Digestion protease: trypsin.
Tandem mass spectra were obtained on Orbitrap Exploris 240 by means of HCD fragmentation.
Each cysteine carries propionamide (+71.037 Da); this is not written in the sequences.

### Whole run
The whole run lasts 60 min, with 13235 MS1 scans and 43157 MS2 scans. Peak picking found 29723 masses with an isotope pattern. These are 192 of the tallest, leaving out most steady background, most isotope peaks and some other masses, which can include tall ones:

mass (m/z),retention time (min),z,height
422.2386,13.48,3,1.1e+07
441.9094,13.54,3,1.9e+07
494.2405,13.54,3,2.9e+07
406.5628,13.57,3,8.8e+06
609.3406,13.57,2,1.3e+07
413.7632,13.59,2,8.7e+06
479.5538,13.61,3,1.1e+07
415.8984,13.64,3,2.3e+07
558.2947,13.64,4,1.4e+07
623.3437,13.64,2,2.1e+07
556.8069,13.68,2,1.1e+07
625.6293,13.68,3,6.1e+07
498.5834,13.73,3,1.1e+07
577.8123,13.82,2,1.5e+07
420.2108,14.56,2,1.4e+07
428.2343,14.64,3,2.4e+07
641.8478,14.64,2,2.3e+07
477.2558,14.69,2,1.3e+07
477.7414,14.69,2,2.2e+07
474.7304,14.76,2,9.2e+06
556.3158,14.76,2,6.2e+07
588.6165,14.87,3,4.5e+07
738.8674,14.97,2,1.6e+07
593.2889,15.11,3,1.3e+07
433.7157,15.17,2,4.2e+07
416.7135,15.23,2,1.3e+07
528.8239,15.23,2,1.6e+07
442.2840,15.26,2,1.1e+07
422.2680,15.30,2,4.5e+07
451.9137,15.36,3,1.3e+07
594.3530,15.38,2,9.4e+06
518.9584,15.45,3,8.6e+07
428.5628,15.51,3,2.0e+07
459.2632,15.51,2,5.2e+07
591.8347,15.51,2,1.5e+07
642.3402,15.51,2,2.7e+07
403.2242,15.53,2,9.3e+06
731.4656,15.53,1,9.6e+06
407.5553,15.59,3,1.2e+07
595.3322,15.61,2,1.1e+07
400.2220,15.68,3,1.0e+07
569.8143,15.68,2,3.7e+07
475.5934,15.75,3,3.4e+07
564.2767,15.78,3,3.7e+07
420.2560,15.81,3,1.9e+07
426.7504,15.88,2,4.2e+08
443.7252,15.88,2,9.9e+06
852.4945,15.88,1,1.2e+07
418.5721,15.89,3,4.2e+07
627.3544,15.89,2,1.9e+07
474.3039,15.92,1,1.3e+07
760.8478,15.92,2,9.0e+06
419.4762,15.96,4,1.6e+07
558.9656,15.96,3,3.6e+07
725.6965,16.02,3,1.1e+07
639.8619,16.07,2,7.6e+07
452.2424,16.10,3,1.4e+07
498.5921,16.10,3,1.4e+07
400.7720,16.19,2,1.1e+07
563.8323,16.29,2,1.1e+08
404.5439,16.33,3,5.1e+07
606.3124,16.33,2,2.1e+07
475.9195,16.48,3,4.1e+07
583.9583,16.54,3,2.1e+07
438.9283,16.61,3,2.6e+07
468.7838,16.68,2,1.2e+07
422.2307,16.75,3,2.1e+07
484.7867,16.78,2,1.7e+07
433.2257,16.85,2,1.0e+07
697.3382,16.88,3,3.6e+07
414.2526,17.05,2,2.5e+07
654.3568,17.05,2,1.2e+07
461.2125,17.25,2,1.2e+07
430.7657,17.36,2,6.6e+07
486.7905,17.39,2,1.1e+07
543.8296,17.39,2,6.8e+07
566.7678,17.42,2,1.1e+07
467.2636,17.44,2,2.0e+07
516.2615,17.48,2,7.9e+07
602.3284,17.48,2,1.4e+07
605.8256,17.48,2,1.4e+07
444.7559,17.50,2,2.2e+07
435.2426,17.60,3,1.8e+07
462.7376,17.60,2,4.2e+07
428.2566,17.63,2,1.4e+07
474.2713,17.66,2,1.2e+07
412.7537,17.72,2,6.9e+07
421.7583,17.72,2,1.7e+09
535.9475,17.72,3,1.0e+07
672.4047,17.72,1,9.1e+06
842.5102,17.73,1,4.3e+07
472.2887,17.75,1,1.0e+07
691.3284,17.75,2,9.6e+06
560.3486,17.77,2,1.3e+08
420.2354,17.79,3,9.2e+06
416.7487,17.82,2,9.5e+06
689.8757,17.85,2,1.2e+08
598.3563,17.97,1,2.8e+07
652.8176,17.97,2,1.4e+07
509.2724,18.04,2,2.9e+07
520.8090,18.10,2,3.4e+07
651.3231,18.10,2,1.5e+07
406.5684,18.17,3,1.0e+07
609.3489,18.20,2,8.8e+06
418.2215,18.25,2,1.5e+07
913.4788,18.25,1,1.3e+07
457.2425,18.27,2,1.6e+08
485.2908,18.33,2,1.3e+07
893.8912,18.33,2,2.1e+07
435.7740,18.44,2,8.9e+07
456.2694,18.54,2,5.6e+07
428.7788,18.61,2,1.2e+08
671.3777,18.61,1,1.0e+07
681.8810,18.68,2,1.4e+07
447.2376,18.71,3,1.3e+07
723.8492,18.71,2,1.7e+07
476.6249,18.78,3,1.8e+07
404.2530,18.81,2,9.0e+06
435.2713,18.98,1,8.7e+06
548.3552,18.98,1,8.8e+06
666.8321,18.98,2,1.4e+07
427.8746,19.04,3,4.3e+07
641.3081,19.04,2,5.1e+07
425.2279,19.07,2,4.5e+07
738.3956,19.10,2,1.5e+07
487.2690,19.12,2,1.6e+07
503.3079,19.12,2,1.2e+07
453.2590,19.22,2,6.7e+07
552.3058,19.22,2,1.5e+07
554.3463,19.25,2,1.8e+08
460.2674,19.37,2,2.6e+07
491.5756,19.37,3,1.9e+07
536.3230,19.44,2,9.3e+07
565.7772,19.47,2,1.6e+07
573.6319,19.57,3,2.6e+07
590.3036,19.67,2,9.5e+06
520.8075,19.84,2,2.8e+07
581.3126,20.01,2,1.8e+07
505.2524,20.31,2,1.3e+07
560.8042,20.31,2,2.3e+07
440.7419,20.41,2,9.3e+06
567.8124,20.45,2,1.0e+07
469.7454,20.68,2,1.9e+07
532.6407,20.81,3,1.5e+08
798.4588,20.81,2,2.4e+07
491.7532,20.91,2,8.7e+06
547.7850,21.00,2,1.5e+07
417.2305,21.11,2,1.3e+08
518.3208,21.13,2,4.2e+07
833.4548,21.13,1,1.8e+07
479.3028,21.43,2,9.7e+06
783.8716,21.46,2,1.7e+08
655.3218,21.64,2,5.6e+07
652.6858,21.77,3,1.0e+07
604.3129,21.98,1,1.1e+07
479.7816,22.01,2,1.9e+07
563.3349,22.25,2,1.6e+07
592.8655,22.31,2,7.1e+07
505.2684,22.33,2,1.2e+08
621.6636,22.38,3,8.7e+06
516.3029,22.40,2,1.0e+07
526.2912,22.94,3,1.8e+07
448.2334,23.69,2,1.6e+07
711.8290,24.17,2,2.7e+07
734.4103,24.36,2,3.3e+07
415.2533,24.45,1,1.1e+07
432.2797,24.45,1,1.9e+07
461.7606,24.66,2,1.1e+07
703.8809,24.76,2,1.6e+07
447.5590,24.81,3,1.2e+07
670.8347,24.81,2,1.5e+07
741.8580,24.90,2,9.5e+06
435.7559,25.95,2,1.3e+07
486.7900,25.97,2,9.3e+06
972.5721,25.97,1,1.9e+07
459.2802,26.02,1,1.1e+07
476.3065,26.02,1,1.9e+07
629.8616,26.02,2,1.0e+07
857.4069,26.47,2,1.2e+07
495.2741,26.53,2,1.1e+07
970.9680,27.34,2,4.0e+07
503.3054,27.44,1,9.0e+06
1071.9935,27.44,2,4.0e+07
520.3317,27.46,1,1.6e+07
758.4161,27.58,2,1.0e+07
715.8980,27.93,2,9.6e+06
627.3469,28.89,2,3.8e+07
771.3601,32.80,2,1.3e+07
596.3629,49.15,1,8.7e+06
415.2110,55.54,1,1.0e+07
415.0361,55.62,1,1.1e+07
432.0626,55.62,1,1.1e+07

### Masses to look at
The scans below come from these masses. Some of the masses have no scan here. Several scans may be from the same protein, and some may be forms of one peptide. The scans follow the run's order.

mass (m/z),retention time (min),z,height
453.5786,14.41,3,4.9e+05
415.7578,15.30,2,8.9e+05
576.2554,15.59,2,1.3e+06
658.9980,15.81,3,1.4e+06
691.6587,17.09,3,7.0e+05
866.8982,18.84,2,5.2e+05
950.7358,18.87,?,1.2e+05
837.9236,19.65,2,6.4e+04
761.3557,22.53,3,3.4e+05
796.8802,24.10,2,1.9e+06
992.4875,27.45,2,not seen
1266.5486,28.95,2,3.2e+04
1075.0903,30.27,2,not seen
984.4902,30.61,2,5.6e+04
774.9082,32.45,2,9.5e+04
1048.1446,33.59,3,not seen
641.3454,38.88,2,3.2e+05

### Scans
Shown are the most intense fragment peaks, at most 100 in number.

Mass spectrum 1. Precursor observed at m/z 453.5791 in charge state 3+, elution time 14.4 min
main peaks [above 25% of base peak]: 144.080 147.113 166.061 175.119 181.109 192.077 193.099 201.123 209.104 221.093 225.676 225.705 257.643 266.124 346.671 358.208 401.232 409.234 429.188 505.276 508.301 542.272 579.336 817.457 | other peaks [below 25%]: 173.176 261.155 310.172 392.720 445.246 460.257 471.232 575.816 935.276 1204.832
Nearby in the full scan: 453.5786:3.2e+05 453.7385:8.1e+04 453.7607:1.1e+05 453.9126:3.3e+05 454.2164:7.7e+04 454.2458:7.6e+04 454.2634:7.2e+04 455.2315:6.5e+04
Ions assigned: 147.113 y1, 261.155 y2, 358.208 y3, 505.276 y4, 817.457 y7, 409.234 y7^2, 575.816 y10^2, 209.104 b2, 266.124 b3, 429.188 b4, 542.272 b5, 181.109 a2, 193.099 int(GY-CO), 221.093 int(GY), 460.257 int(PSKF), 471.232 int(HGYI)
Putative IDs:
1. AHGYIPSKFPNK (confidence 0.99)

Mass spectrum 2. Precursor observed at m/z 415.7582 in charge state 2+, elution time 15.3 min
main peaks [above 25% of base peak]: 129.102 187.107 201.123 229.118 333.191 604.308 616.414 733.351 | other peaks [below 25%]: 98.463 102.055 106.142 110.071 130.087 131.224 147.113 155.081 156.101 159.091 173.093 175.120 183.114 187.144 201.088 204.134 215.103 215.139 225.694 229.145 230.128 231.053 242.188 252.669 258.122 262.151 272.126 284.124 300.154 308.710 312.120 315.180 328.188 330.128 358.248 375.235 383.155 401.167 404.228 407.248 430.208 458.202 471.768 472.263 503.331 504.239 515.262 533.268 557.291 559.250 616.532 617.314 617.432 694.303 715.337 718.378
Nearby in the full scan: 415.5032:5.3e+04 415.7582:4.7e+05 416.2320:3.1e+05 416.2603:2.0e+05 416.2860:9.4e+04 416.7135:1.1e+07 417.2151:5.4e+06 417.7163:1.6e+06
Ions assigned: 175.120 y1, 262.151 y2, 375.235 y3, 503.331 y4, 616.414 y5, 308.710 y5^2, 358.248 y6^2, 215.103 b2, 328.188 b3, 187.107 a2, 407.248 precursor-NH3^2
Putative IDs:
1. DVLKISR (confidence 0.98)

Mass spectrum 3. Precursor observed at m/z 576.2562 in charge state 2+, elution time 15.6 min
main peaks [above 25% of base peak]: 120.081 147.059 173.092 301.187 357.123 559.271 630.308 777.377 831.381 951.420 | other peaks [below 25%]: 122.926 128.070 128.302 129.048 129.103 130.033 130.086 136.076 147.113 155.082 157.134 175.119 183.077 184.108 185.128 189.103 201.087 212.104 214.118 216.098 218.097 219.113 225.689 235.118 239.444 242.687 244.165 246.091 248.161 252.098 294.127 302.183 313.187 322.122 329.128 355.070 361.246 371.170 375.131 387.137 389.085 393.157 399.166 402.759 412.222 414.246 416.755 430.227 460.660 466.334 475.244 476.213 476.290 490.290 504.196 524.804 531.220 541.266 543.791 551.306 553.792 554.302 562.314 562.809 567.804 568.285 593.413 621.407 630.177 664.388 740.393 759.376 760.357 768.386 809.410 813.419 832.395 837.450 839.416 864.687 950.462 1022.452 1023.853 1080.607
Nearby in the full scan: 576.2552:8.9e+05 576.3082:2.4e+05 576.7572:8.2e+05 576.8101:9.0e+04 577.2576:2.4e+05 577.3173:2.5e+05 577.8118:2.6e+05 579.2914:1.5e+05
Ions assigned: 147.113 y1, 244.165 y2, 301.187 y3, 430.227 y4, 559.271 y5, 630.308 y6, 777.377 y7, 951.420 y8, 476.213 y8^2, 1022.452 y9, 201.087 b2, 375.131 b3, 129.103 y1-H2O, 130.086 y1-NH3, 412.222 y4-H2O, 541.266 y5-H2O, 759.376 y7-H2O, 760.357 y7-NH3, 183.077 b2-H2O, 357.123 b3-H2O, 504.196 b4-H2O, 173.092 a2, 155.082 int(GP), 218.097 int(AC-CO), 219.113 int(FA), 246.091 int(AC), 294.127 int(CF-CO), 322.122 int(CF), 393.157 int(ACF), 120.081 Imm-F
Putative IDs:
1. EACFAEEGPK (confidence 0.99)

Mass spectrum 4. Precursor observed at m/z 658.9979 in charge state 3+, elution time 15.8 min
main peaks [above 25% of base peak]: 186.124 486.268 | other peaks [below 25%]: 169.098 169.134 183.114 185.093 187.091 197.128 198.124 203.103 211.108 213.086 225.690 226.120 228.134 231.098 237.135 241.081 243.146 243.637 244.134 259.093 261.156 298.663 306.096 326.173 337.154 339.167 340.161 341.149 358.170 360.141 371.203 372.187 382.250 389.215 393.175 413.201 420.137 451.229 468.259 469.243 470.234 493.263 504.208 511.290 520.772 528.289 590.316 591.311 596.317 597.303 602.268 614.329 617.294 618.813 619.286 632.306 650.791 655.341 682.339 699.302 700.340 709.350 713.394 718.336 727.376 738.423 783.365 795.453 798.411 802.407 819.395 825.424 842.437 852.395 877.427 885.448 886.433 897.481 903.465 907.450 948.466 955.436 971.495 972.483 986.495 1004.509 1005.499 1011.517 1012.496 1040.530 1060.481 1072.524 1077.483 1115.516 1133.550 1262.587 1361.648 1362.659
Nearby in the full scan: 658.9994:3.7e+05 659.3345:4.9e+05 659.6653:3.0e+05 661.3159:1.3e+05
Ions assigned: 261.156 y2, 389.215 y3, 486.268 y4, 243.637 y4^2, 614.329 y5, 713.394 y6, 842.437 y7, 971.495 y8, 1072.524 y9, 186.124 b2, 382.250 b4, 511.290 b5, 655.341 b7, 802.407 b8, 903.465 b9, 1004.509 b10, 1133.550 b11, 1262.587 b12, 1361.648 b13, 243.146 y2-H2O, 244.134 y2-NH3, 371.203 y3-H2O, 372.187 y3-NH3, 468.259 y4-H2O, 469.243 y4-NH3, 597.303 y5-NH3, 825.424 y7-NH3, 169.098 b2-NH3, 183.114 b4-NH3^2, 885.448 b9-H2O, 886.433 b9-NH3, 986.495 b10-H2O, 169.134 int(PV-CO), 185.093 int(TT-H2O), 197.128 int(PV), 198.124 int(QP-CO), 203.103 int(TT), 213.086 int(TE-H2O), 226.120 int(QP), 228.134 int(VQ), 231.098 int(TE), 241.081 int(EE-H2O), 259.093 int(EE), 326.173 int(PVE), 340.161 int(PQN), 360.141 int(TEE), 393.175 int(SGFT), 413.201 int(PVES), 617.294 int(PVESGF), 1362.659 b13 isotope
Putative IDs:
1. GKPVESGFTTEEVQPQNK (confidence 0.99)

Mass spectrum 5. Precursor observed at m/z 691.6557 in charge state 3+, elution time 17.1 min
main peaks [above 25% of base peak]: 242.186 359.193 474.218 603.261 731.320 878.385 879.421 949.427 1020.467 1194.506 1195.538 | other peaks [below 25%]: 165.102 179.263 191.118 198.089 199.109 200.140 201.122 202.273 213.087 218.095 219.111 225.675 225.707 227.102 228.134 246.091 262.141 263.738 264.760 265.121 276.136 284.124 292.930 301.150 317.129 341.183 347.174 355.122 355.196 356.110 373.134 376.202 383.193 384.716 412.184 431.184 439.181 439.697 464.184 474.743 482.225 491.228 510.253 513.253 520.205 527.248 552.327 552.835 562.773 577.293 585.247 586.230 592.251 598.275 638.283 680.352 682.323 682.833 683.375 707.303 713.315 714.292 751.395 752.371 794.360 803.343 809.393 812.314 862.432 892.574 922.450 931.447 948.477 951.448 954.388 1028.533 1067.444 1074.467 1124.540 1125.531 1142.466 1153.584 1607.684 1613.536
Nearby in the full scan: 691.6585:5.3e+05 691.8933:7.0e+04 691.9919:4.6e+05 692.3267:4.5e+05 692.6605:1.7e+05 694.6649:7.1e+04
Ions assigned: 262.141 y2, 359.193 y3, 474.218 y4, 603.261 y5, 731.320 y6, 878.385 y7, 439.697 y7^2, 949.427 y8, 1020.467 y9, 1194.506 y10, 803.343 y14^2, 242.186 b2, 680.352 b6, 751.395 b7, 376.202 b7^2, 527.248 b9^2, 1124.540 b10, 562.773 b10^2, 341.183 y3-H2O, 585.247 y5-H2O, 586.230 y5-NH3, 713.315 y6-H2O, 714.292 y6-NH3, 431.184 y7-NH3^2, 862.432 b8-NH3, 191.118 int(AF-CO), 199.109 int(PE-CO), 213.087 int(PD), 218.095 int(CA-CO), 219.111 int(AF), 227.102 int(PE), 246.091 int(CA), 284.124 int(PDA), 317.129 int(CAA), 355.122 int(QED-H2O), 355.196 int(KPE), 373.134 int(QED), 412.184 int(PDAQ), 439.181 int(PEPD), 520.205 int(FQED)
Putative IDs:
1. LKPEPDAQCAAFQEDPDK (confidence 0.99)

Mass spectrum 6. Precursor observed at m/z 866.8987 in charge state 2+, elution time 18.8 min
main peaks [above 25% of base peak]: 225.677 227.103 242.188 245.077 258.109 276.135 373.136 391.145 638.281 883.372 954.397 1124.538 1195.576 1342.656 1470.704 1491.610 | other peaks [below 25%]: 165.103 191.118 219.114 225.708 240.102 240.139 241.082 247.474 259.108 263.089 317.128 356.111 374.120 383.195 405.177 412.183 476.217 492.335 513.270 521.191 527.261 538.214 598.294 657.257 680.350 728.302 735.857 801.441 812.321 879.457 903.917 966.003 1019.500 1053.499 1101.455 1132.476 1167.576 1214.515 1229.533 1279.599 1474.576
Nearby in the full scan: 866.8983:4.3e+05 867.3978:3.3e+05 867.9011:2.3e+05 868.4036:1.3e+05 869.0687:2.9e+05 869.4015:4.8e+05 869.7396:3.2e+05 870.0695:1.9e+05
Compared with scan 5, the neutral mass is about 340.16 Da lighter. Recurring here: scan 5's b2, b6, b9^2 and b10. Shifted by that mass: scan 5's y7 to 538.214 (y4 here).
Ions assigned: 263.089 y2, 391.145 y3, 538.214 y4, 1491.610 y13, 242.188 b2, 680.350 b6, 879.457 b8, 1053.499 b9, 527.261 b9^2, 1124.538 b10, 1195.576 b11, 598.294 b11^2, 1342.656 b12, 1470.704 b13, 735.857 b13^2, 245.077 y2-H2O, 373.136 y3-H2O, 374.120 y3-NH3, 521.191 y4-NH3, 1474.576 y13-NH3, 1167.576 a11, 191.118 int(AF-CO), 219.114 int(AF), 227.103 int(PE), 258.109 int(QE), 276.135 int(FQ), 317.128 int(CAA), 405.177 int(FQE), 412.183 int(PDAQ), 476.217 int(AFQE), 638.281 int(PEPDAQ)
Putative IDs:
1. LKPEPDAQCAAFQED (confidence 0.99)

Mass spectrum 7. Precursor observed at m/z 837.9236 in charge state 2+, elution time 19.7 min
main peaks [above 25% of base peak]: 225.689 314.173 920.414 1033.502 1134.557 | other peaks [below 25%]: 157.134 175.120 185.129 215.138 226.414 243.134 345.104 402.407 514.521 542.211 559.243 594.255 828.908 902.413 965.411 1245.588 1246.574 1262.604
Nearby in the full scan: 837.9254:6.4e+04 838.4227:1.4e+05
Ions assigned: 594.255 y5, 920.414 y8, 1033.502 y9, 1262.604 y11, 185.129 b2, 314.173 b3, 1245.588 y11-NH3, 157.134 a2, 215.138 int(TL), 243.134 int(LE)
Putative IDs:
1. ALEVQTLPQTCEGSK (confidence 0.99)

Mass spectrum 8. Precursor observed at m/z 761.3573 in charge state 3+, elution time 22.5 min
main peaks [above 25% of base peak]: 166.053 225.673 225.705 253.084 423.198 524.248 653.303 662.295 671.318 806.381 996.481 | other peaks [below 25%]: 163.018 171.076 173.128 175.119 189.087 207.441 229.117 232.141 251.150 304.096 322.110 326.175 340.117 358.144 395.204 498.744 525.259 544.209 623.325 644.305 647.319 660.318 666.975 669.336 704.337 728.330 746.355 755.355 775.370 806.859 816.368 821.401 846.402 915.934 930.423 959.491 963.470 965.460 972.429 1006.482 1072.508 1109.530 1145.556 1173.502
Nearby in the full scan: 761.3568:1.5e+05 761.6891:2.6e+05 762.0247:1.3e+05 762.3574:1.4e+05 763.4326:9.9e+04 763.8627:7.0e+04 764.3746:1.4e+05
Ions assigned: 166.053 y1, 253.084 y2, 340.117 y3, 972.429 y9, 1173.502 y11, 806.381 y15^2, 930.423 y17^2, 423.198 b4, 524.248 b5, 671.318 b6, 996.481 b9, 498.744 b9^2, 189.087 y2-CH4SO, 322.110 y3-H2O, 653.303 b6-H2O, 647.319 b12-NH3^2, 963.470 b18-NH3^2, 1006.482 b19-H2O^2, 395.204 a4, 755.355 precursor-H2O^3, 229.117 int(DI), 251.150 int(IH), 326.175 int(PLD)
Putative IDs:
1. GDIHTFPLDLSNSAHHSLSSM(ox) (confidence 0.90)

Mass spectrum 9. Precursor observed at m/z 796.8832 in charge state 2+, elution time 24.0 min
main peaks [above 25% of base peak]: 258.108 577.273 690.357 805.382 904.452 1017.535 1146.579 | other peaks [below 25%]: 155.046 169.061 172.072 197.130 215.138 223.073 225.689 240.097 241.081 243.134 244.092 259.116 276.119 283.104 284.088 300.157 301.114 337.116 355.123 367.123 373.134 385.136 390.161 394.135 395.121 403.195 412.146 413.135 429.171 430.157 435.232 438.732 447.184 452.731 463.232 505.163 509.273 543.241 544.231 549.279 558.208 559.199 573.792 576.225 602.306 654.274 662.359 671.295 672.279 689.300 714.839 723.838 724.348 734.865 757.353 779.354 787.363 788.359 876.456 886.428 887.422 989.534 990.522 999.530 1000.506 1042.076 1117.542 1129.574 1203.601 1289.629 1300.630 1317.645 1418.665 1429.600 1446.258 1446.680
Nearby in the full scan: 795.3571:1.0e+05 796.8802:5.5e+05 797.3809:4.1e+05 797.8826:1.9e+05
Ions assigned: 276.119 y2, 390.161 y3, 447.184 y4, 576.225 y5, 300.157 b3, 577.273 b5, 690.357 b6, 1017.535 b9, 1146.579 b10, 1203.601 b11, 1317.645 b12, 1446.680 b13, 258.108 y2-H2O, 373.134 y3-NH3, 429.171 y4-H2O, 430.157 y4-NH3, 558.208 y5-H2O, 559.199 y5-NH3, 757.353 y7-NH3, 999.530 b9-H2O, 1000.506 b9-NH3, 1300.630 b12-NH3, 662.359 a6, 989.534 a9, 788.359 precursor-NH3^2
Putative IDs:
1. LGEYNIEVVEGNEQ (confidence 0.90)

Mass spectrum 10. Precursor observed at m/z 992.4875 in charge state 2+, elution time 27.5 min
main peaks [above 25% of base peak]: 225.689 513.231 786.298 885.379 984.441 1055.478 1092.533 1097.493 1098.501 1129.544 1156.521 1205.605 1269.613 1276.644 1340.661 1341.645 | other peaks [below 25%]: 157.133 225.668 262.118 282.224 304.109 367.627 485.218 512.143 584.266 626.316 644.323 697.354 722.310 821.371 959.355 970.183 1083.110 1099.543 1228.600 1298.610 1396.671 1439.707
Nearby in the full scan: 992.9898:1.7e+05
Ions assigned: 485.218 y3, 786.298 y6, 885.379 y7, 984.441 y8, 1055.478 y9, 1156.521 y10, 1269.613 y11, 1340.661 y12, 1439.707 y13, 644.323 b7, 722.310 y6-CH4SO, 821.371 y7-CH4SO, 1092.533 y10-CH4SO, 1205.605 y11-CH4SO, 1276.644 y12-CH4SO, 626.316 b7-H2O, 697.354 b8-H2O, 157.133 a2
Putative IDs:
1. AISESGVALTAVVADDYM(ox)R (confidence 0.99)

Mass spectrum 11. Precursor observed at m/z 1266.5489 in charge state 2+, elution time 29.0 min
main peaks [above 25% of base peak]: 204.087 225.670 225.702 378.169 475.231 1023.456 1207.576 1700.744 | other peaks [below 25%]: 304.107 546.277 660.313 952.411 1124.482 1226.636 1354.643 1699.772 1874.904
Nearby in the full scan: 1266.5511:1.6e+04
Ions assigned: 475.231 y4, 546.277 y5, 660.313 y6, 952.411 y8, 1023.456 y9, 1207.576 y11, 1354.643 y12, 1699.772 y15, 378.169 b3
Putative IDs:
1. VYDYYETDEFAIAEYNAPCGK (confidence 0.90)

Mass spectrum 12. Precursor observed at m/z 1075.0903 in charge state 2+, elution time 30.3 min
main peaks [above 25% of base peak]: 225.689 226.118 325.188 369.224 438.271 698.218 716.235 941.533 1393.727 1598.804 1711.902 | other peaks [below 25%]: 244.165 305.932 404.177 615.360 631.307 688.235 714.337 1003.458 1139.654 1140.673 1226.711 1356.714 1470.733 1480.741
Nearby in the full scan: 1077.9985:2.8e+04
Ions assigned: 369.224 y3, 1139.654 y10, 1598.804 y14, 1711.902 y15, 226.118 b2, 325.188 b3, 438.271 b4
Putative IDs:
1. PQVLIQDESPNVTVFIPPR (confidence 0.90)

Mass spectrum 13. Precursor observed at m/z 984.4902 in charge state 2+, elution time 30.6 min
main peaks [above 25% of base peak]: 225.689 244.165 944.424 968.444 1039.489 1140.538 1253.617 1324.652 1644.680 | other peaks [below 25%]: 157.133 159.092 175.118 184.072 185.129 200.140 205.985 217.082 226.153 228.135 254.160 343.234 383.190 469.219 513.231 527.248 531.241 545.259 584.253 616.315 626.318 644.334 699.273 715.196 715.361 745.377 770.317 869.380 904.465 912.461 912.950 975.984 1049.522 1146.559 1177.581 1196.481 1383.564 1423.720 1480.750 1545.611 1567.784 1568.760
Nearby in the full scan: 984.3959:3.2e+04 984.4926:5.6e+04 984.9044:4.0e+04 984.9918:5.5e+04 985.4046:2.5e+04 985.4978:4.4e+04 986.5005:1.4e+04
Compared with scan 10, this peptide measures about 15.99 Da lighter. The peaks in common include that scan's b7. Shifted by that mass: scan 10's y3 to 469.219, y6 to 770.317, y7 to 869.380, y8 to 968.444, y9 to 1039.489.
Ions assigned: 175.118 y1, 469.219 y3, 584.253 y4, 699.273 y5, 770.317 y6, 869.380 y7, 968.444 y8, 1039.489 y9, 1140.538 y10, 1253.617 y11, 1324.652 y12, 1423.720 y13, 1480.750 y14, 1567.784 y15, 185.129 b2, 545.259 b6, 644.334 b7, 715.361 b8, 383.190 b4-H2O, 527.248 b6-H2O, 626.318 b7-H2O, 157.133 a2, 244.165 a3, 975.984 precursor-NH3^2, 217.082 int(SE), 228.135 int(GVA)
Putative IDs:
1. AISESGVALTAVVADDYMR (confidence 0.99)

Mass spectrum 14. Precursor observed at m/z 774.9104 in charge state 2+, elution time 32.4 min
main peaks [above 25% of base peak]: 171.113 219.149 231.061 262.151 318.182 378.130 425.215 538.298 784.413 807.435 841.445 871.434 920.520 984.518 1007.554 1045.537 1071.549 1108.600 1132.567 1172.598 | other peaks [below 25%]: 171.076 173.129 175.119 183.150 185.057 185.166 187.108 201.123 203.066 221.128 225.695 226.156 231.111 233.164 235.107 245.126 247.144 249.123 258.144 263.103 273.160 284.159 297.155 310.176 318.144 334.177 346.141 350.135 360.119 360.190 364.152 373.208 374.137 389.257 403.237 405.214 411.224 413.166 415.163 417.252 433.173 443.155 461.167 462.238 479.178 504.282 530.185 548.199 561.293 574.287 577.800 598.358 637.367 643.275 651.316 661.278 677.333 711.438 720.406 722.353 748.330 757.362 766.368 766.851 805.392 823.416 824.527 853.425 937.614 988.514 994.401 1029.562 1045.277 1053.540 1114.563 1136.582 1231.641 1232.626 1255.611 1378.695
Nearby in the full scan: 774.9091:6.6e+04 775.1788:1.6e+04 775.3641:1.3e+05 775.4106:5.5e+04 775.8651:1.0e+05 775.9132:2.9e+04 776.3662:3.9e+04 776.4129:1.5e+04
Ions assigned: 310.176 y2, 411.224 y3, 574.287 y4, 841.445 y7, 988.514 y8, 1045.537 y9, 1132.567 y10, 1231.641 y11, 1378.695 y12, 171.113 b2, 318.182 b3, 417.252 b4, 504.282 b5, 1114.563 y10-H2O, 389.257 a4, 334.177 int(FVS)
Putative IDs:
1. GIFVSGFGPLYTYK (confidence 0.99)

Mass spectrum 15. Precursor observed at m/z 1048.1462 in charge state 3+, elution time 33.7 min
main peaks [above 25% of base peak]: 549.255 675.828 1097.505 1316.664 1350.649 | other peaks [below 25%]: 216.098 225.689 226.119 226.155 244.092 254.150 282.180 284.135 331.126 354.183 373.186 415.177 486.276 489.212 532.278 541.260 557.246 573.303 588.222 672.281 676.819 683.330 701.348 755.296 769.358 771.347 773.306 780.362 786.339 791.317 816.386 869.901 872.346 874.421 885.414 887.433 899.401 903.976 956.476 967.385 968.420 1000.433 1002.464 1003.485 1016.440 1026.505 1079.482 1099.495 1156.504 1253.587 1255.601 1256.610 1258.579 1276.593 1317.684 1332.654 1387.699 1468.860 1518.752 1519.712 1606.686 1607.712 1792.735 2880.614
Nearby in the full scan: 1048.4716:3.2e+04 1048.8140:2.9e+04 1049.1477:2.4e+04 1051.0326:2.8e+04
Ions assigned: 284.135 y3, 415.177 y4, 557.246 y6, 672.281 y7, 771.347 y8, 899.401 y9, 1000.433 y10, 1097.505 y11, 549.255 y11^2, 1253.587 y13, 1350.649 y14, 675.828 y14^2, 791.317 b9, 1016.440 b11, 1276.593 b13, 1606.686 b16, 1079.482 y11-H2O, 1332.654 y14-H2O, 1519.712 y15-NH3, 588.222 b7-H2O, 773.306 b9-H2O, 1258.579 b13-H2O, 216.098 int(SQ), 226.119 int(QP), 244.092 int(QD), 254.150 int(PGV), 331.126 int(SQD), 373.186 int(PQF), 541.260 int(PTQVD), 573.303 int(PQFIS)
Putative IDs:
1. DTSSGGTGQPQFISQDWPGVPTQVDAAMAGH (confidence 0.90)

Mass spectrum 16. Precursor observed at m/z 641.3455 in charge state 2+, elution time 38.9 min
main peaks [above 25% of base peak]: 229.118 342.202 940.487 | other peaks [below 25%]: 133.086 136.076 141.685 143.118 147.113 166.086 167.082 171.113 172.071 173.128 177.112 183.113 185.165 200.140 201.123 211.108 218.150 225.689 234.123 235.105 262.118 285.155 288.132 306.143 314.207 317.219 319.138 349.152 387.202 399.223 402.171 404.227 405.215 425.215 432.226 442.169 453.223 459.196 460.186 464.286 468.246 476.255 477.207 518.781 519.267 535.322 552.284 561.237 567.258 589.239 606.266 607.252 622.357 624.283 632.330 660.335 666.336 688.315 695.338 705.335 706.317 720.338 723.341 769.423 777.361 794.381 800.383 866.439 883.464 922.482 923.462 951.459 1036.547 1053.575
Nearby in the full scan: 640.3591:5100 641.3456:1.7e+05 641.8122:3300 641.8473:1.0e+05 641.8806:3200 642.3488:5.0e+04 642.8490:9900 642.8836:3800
Ions assigned: 147.113 y1, 218.150 y2, 317.219 y3, 464.286 y4, 535.322 y5, 622.357 y6, 769.423 y7, 883.464 y8, 940.487 y9, 1053.575 y10, 229.118 b2, 342.202 b3, 399.223 b4, 660.335 b6, 200.140 y2-H2O, 866.439 y8-NH3, 922.482 y9-H2O, 923.462 y9-NH3, 1036.547 y10-NH3, 518.781 y10-NH3^2, 211.108 b2-H2O, 201.123 a2, 314.207 a3, 143.118 int(LG-CO), 171.113 int(LG), 172.071 int(GN), 234.123 int(NF-CO), 235.105 int(FS), 262.118 int(NF), 285.155 int(LGN), 288.132 int(FSA-H2O), 306.143 int(FSA), 319.138 int(GNF), 349.152 int(NFS), 405.215 int(SAFV), 432.226 int(LGNF)
Putative IDs:
1. (fo)-TVLGNFSAFVAK (confidence 0.90)

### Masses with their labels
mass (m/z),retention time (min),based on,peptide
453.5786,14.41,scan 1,AHGYIPSKFPNK
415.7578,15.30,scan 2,DVLKISR
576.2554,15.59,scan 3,EACFAEEGPK
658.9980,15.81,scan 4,GKPVESGFTTEEVQPQNK
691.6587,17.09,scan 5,LKPEPDAQCAAFQEDPDK
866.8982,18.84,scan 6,LKPEPDAQCAAFQED
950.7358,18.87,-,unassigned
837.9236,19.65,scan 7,ALEVQTLPQTCEGSK
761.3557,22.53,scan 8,GDIHTFPLDLSNSAHHSLSSM(ox)
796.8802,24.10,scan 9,LGEYNIEVVEGNEQ
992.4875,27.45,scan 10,AISESGVALTAVVADDYM(ox)R
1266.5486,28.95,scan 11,VYDYYETDEFAIAEYNAPCGK
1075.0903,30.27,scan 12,PQVLIQDESPNVTVFIPPR
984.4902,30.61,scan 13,AISESGVALTAVVADDYMR
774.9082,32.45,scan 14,GIFVSGFGPLYTYK
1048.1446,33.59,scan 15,DTSSGGTGQPQFISQDWPGVPTQVDAAMAGH
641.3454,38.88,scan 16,(fo)-TVLGNFSAFVAK